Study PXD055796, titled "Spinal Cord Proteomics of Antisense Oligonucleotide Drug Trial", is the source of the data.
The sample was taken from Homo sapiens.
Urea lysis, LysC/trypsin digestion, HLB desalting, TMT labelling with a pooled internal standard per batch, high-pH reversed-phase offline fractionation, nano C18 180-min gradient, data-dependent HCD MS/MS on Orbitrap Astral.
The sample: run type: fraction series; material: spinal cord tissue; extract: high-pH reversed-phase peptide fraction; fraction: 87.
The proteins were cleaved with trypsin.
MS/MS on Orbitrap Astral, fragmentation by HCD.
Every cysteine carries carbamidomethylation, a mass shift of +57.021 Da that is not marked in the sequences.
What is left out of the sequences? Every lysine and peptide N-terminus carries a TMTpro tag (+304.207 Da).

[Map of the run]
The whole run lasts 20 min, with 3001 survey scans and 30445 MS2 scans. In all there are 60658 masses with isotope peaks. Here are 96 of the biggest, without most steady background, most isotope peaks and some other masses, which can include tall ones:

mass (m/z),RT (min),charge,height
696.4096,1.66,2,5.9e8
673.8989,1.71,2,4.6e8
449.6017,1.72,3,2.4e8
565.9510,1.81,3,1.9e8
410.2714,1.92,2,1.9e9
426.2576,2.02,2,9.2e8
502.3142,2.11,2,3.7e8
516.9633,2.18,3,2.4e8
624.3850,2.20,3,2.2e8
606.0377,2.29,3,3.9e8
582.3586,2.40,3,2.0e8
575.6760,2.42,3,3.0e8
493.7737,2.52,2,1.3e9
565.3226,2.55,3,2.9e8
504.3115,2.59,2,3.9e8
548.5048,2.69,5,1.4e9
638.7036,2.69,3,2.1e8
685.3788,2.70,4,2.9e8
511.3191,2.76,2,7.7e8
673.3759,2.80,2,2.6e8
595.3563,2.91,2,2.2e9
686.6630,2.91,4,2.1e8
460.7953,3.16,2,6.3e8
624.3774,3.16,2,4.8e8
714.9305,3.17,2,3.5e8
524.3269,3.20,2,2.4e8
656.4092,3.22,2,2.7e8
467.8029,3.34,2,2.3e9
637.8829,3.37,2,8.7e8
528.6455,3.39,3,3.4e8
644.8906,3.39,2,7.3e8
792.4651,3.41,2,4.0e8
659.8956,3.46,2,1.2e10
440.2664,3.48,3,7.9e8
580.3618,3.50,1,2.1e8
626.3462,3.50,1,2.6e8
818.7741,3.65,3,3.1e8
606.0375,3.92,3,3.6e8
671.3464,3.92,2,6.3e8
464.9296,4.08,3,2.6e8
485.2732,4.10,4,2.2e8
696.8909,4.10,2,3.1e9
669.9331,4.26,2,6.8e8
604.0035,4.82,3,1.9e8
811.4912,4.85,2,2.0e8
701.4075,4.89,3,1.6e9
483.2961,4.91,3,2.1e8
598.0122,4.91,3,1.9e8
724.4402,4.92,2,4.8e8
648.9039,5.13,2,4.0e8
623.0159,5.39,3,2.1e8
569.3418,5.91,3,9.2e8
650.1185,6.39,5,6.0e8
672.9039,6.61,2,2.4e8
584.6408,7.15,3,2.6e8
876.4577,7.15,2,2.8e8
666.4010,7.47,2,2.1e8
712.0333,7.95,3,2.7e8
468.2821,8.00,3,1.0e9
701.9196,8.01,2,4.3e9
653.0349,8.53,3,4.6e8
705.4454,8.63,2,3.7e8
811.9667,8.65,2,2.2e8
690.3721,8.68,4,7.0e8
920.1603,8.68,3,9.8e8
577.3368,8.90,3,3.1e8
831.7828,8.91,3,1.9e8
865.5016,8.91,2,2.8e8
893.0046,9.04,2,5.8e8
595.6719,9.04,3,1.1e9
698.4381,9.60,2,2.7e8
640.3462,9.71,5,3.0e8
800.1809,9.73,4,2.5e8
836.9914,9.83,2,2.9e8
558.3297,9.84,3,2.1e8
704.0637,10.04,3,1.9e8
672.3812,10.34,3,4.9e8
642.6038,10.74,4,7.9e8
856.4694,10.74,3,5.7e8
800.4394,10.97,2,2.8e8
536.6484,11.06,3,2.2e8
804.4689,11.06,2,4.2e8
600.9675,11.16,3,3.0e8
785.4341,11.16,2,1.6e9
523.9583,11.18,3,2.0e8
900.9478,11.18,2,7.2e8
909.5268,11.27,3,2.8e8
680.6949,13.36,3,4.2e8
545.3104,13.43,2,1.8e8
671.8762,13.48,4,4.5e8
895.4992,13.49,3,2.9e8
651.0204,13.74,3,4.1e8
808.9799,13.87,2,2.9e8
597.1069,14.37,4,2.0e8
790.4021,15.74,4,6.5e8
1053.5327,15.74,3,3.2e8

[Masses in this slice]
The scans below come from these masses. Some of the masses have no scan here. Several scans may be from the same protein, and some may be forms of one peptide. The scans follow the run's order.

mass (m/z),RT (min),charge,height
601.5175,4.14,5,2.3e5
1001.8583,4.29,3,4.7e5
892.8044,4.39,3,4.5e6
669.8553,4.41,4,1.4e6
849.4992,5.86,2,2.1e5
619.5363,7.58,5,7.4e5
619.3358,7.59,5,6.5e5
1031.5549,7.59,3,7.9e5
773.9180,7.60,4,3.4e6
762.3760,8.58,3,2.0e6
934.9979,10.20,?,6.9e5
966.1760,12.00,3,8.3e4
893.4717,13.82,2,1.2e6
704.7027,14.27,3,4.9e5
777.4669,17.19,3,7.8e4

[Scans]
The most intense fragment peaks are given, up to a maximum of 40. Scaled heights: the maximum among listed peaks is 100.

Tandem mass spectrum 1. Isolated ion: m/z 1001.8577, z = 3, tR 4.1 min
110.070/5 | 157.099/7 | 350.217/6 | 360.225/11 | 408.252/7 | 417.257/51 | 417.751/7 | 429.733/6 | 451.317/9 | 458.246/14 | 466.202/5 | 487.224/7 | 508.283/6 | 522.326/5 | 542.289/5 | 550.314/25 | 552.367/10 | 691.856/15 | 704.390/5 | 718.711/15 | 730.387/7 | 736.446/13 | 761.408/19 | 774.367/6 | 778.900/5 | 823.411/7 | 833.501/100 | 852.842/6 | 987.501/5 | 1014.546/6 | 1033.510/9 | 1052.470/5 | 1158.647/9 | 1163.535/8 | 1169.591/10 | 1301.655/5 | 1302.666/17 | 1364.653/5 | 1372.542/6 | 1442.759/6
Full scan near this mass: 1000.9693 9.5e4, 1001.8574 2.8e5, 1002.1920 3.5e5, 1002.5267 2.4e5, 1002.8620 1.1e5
Proposed peptide: TGSPGGPGVSGGSPAGGAGGGSSGLPPSTK (probable)
Ion assignments:
- y1 +K, 451.317
- y2 +T, 552.367
- y4 +PS, 736.446
- y5 +P, 833.501
- y5²⁺, 417.257
- b3 +TGS, 550.314
- b5 +PG, 704.390
- b6 +G, 761.408
- b9 +PGV, 1014.546
- b13, 1302.666
- y5-H2O²⁺, 408.252
- y14-NH3²⁺, 730.387
- a3, 522.326

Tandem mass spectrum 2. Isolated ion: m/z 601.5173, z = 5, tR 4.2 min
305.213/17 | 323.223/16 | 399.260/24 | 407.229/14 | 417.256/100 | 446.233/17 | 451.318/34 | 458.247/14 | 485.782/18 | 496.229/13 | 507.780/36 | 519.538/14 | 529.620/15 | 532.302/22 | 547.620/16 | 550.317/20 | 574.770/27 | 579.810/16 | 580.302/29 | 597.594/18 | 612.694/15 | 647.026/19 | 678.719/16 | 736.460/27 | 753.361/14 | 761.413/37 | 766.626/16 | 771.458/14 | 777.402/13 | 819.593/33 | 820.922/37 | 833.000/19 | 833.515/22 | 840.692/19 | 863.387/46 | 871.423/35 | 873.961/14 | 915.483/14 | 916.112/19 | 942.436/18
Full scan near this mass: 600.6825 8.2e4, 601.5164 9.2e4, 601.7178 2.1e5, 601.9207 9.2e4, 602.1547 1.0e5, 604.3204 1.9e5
The same neutral mass as scan 1, in a different charge state and at about the same time. Recurring here: that scan's b3, b6, y1, y4, y5 and y5²⁺.
Proposed peptide: TGSPGGPGVSGGSPAGGAGGGSSGLPPSTK (possible)
Ion assignments:
- y1 +K, 451.318
- y4 +PST, 736.460
- y5 +P, 833.515
- y5²⁺, 417.256
- b3 +TGS, 550.317
- b6 +PGG, 761.413
- b8 +PG, 915.483
- b3-H2O, 532.302
- whole tag, 305.213

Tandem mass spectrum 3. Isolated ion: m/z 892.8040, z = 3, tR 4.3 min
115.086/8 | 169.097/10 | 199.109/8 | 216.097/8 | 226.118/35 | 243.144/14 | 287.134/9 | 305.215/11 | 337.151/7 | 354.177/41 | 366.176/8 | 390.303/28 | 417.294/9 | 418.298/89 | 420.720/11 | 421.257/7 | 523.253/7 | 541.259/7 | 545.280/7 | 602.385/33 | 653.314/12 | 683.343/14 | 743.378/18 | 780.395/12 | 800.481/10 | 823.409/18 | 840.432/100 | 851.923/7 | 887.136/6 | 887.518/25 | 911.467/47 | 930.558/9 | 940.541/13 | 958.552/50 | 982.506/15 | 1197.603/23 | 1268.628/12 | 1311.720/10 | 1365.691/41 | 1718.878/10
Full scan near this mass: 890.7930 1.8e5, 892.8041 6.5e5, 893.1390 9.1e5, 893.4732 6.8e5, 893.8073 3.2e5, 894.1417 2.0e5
Proposed peptide: LPSPTSAPQQPASQAAPPTQGQGR (confident)
Ion assignments:
- y5, 545.280
- y7 +PT, 743.378
- y8 +P, 840.432
- y8²⁺, 420.720
- y9 +A, 911.467
- y10 +A, 982.506
- y12 +SQ, 1197.603
- y13 +A, 1268.628
- y14 +P, 1365.691
- y14²⁺, 683.343
- y17 +PQQ, 1718.878
- b1 +L, 418.298
- b3 +PS, 602.385
- b5 +PT, 800.481
- b6 +S, 887.518
- b7 +A, 958.552
- b10 +PQQ, 1311.720
- y8-NH3, 823.409
- b7-H2O, 940.541
- a1, 390.303
- a7, 930.558
- parent-NH3³⁺, 887.136
- internal-AP, 169.097
- internal-PT, 199.109
- internal-SQ, 216.097
- internal-PQ, 226.118
- internal-ASQ, 287.134
- internal-PQQ, 354.177
- internal-PSPTSA, 541.259
- whole tag, 305.215

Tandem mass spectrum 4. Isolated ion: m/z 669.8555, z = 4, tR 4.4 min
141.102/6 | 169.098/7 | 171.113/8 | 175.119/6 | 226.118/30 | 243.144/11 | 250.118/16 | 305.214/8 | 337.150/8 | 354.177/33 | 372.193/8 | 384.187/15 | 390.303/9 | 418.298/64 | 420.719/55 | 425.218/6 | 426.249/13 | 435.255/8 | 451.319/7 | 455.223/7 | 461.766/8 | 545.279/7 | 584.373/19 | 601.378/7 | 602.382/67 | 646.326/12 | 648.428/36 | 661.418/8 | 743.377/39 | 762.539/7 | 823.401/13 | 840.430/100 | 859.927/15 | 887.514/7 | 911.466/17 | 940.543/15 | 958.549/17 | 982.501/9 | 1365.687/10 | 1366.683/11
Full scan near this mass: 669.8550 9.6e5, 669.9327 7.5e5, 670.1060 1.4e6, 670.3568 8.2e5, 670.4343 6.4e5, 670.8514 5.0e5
Same neutral mass as scan 3, at another charge and at about the same time. The peaks in common include that scan's b7, y5, y7, y8, y8²⁺, y9, y10 and y14.
Proposed peptide: LPSPTSAPQQPASQAAPPTQGQGR (confident)
Ion assignments:
- y1 +R, 175.119
- y5, 545.279
- y6 +T, 646.326
- y7 +P, 743.377
- y7²⁺, 372.193
- y8 +P, 840.430
- y8²⁺, 420.719
- y9 +A, 911.466
- y10 +A, 982.501
- y14, 1365.687
- y17²⁺ +PQQ, 859.927
- b1 +L, 418.298
- b3 +PS, 602.382
- b6 +PTS, 887.514
- b7 +A, 958.549
- y8-NH3, 823.401
- b3-H2O, 584.373
- b7-H2O, 940.543
- a1, 390.303
- internal-AP-CO, 141.102
- internal-AP, 169.098
- internal-PQ, 226.118
- internal-PQQ, 354.177
- internal-SAPQ, 384.187
- internal-PASQA, 455.223
- whole tag, 305.214
- y14+i, 1366.683

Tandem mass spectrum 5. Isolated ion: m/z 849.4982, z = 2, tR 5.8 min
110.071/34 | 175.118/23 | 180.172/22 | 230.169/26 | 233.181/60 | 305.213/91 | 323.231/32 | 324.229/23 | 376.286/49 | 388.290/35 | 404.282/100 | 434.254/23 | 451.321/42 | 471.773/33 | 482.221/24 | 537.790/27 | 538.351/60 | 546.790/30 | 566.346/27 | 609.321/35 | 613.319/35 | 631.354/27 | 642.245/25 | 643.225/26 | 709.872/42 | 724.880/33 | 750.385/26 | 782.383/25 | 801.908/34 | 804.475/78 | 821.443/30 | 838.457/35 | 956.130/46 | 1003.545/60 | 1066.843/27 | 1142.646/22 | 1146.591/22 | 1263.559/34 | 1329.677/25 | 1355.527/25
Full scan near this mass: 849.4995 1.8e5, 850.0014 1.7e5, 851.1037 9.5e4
Proposed peptide: VIATDINESK (probable)
Ion assignments:
- y1 +K, 451.321
- y2 +S, 538.351
- b1 +V, 404.282
- b5, 804.475
- y7-H2O²⁺, 546.790
- b8-H2O, 1142.646
- a1, 376.286
- whole tag, 305.213

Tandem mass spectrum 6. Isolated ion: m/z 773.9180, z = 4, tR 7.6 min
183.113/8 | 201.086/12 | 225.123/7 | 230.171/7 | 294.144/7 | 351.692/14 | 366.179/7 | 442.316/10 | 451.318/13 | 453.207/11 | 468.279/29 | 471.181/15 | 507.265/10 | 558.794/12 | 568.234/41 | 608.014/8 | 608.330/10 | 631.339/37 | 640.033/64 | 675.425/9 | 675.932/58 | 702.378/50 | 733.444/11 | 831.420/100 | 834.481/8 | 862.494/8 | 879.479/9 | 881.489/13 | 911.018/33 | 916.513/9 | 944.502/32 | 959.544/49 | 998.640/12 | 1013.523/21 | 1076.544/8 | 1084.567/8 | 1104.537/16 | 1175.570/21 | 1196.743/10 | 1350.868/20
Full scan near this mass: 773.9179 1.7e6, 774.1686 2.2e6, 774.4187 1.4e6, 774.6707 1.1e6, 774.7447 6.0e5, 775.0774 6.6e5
Proposed peptide: YYAELCAPPGNSDPEQLKK (confident)
Ion assignments:
- y1 +K, 451.318
- y2²⁺ +K, 442.316
- y6, 1350.868
- y6²⁺, 675.932
- y7²⁺ +D, 733.444
- y10²⁺ +GNS, 862.494
- y11²⁺ +P, 911.018
- y12²⁺ +P, 959.544
- y12³⁺, 640.033
- b1 +Y, 468.279
- b2 +Y, 631.339
- b3 +A, 702.378
- b4 +E, 831.420
- b5 +L, 944.502
- b6 +C, 1104.537
- b7 +A, 1175.570
- a5, 916.513
- a6, 1076.544
- internal-AE, 201.086
- internal-PPGN, 366.179
- internal-PPGNS, 453.207
- internal-PGNSD, 471.181
- internal-PPGNSD, 568.234

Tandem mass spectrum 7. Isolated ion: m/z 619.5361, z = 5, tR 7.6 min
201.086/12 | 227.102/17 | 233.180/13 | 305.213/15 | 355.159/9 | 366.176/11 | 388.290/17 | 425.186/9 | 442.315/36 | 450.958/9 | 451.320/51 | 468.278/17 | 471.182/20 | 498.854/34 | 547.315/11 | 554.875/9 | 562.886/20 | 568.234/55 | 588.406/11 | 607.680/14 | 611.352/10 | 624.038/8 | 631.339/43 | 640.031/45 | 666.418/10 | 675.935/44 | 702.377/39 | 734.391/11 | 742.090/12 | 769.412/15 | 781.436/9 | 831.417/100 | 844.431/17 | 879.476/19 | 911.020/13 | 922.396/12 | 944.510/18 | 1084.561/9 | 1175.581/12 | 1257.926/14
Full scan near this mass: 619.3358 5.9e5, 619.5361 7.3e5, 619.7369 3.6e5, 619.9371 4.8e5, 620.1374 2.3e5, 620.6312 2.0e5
Proposed peptide: YYAELCAPPGNSDPEQLKK at M+1 (confident)
Ion assignments:
- y1 +K, 451.320
- y2²⁺ +K, 442.315
- y3²⁺ +L, 498.854
- y4²⁺ +Q, 562.886
- y6²⁺ +PE, 675.935
- y6³⁺, 450.958
- y11²⁺, 911.020
- y11³⁺, 607.680
- y12³⁺ +P, 640.031
- b1 +Y, 468.278
- b2 +Y, 631.339
- b3 +A, 702.377
- b4 +E, 831.417
- b5 +L, 944.510
- b7 +CA, 1175.581
- internal-AE, 201.086
- internal-PE, 227.102
- internal-PEQ, 355.159
- internal-PPGN, 366.176
- internal-PGNSD, 471.182
- internal-PPGNSD, 568.234
- whole tag, 305.213

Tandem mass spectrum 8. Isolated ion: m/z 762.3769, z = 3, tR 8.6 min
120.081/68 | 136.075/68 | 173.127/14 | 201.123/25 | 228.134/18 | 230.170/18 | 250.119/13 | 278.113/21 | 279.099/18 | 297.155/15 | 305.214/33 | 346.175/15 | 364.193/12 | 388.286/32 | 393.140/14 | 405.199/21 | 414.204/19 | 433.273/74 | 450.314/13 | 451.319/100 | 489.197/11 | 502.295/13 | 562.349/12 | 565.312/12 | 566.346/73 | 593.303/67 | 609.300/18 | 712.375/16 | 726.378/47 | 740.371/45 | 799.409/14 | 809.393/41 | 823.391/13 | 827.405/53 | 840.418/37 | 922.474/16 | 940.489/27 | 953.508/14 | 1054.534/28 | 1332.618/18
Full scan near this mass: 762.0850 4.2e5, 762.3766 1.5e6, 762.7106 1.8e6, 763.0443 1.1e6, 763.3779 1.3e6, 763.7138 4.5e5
Proposed peptide: QCFSLNYDLNCDK (confident)
Ion assignments:
- y1 +K, 451.319
- y2 +D, 566.346
- y3 +C, 726.378
- y4 +N, 840.418
- y5 +L, 953.508
- b1 +Q, 433.273
- b2 +C, 593.303
- b3 +F, 740.371
- b4 +S, 827.405
- b5 +L, 940.489
- b6 +N, 1054.534
- b8 +YD, 1332.618
- y4-NH3, 823.391
- b4-H2O, 809.393
- b5-H2O, 922.474
- a2, 565.312
- a3, 712.375
- a4, 799.409
- internal-SL-CO, 173.127
- internal-SL, 201.123
- internal-LN, 228.134
- internal-NY-CO, 250.119
- internal-NY, 278.113
- internal-YD, 279.099
- internal-NYD, 393.140
- F immonium, 120.081
- Y immonium, 136.075
- whole tag, 305.214

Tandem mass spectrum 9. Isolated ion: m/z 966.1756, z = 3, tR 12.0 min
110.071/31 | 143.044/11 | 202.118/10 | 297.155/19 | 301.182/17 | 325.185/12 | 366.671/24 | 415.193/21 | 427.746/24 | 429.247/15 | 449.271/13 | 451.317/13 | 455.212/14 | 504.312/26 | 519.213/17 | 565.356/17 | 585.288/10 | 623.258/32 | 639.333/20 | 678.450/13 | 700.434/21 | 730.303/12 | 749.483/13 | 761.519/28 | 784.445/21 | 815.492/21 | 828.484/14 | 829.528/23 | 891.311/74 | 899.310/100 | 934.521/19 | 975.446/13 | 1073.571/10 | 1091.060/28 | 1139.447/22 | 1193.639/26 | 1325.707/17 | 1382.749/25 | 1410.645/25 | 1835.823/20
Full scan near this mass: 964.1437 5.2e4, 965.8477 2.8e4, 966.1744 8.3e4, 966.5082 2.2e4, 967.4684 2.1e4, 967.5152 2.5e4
Proposed peptide: no peptide assigned

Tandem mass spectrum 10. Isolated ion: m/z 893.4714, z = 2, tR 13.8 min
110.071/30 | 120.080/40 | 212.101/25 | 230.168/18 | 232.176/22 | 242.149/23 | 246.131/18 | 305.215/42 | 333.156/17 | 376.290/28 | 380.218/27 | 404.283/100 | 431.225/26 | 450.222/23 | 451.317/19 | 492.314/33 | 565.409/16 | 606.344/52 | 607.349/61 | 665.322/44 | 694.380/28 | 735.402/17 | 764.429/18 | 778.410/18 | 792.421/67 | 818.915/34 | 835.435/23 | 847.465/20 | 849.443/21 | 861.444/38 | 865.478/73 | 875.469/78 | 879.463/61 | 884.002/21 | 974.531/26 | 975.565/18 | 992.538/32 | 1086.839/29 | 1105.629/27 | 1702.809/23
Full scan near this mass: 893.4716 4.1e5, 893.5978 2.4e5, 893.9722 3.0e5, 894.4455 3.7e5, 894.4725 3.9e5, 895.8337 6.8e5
Proposed peptide: MNDLTIIQTTQGF (probable)
Ion assignments:
- b3 +MND, 665.322
- b4 +L, 778.410
- b5 +T, 879.463
- b6 +I, 992.538
- b7 +I, 1105.629
- y3-H2O, 333.156
- b5-H2O, 861.444
- b6-H2O, 974.531
- F immonium, 120.080
- whole tag, 305.215

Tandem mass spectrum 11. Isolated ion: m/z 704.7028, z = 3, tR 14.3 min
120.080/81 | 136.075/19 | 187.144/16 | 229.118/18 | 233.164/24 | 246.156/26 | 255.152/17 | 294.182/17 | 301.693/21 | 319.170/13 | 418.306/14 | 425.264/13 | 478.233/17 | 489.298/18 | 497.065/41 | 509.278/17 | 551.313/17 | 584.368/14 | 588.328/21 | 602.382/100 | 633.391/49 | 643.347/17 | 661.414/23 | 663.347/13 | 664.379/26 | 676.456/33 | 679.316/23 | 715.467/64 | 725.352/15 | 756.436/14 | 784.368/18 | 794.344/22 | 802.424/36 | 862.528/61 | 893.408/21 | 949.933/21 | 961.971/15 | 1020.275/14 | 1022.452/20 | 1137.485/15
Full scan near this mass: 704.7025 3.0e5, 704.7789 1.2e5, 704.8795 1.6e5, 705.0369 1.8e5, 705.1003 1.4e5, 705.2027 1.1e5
Proposed peptide: PSIIFIDEVDSLCGSR (confident)
Ion assignments:
- y3 +GSR, 319.170
- y6 +SLC, 679.316
- y7 +D, 794.344
- y8 +V, 893.408
- y9 +E, 1022.452
- y10 +D, 1137.485
- b2 +PS, 489.298
- b3 +I, 602.382
- b4 +I, 715.467
- b5 +F, 862.528
- b3-H2O, 584.368
- internal-ID, 229.118
- F immonium, 120.080

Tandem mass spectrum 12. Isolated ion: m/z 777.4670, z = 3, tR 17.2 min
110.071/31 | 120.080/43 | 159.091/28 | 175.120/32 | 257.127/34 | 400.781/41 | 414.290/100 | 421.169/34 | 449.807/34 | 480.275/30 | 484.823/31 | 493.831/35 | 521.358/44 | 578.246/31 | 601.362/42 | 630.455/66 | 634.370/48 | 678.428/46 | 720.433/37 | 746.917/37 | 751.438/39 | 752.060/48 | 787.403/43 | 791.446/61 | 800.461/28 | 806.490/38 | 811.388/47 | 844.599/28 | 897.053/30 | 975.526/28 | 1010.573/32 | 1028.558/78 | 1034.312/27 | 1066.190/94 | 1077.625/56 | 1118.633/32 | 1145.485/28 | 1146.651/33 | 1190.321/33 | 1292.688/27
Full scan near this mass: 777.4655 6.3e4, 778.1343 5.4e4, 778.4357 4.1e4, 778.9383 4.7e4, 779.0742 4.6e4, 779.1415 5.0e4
Proposed peptide: VIILTAAAQGIGQAAALAFAR (possible)
Ion assignments:
- y1 +R, 175.120
- y10, 975.526
- b3 +VII, 630.455
- b5 +LT, 844.599
- F immonium, 120.080

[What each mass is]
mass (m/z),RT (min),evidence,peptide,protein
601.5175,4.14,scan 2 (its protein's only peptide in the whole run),TGSPGGPGVSGGSPAGGAGGGSSGLPPSTK (uncertain),"DYNC1LI1, if the peptide is right (rests on one peptide)"
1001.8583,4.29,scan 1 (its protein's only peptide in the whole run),TGSPGGPGVSGGSPAGGAGGGSSGLPPSTK,DYNC1LI1 (rests on one peptide)
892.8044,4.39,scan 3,LPSPTSAPQQPASQAAPPTQGQGR,SYN1
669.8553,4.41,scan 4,LPSPTSAPQQPASQAAPPTQGQGR,SYN1
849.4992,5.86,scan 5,VIATDINESK,BDH2
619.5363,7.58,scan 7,YYAELCAPPGNSDPEQLKK at M+1,PGM2
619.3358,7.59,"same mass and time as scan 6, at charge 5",YYAELCAPPGNSDPEQLKK,PGM2
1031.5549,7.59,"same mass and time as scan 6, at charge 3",YYAELCAPPGNSDPEQLKK,PGM2
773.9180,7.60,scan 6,YYAELCAPPGNSDPEQLKK,PGM2
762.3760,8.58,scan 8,QCFSLNYDLNCDK,MFN2
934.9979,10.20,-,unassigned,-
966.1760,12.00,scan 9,unassigned,-
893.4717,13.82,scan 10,MNDLTIIQTTQGF,PGM2
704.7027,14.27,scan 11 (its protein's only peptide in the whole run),PSIIFIDEVDSLCGSR,VPS4A (rests on one peptide)
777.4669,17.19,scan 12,VIILTAAAQGIGQAAALAFAR (uncertain),"BDH2, if the peptide is right"

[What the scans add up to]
- Scans 6, 7 and 10: 2 peptides of Phosphopentomutase (PGM2, Q96G03). These scans cover residues 73-85 and 568-586 of its 612 residues.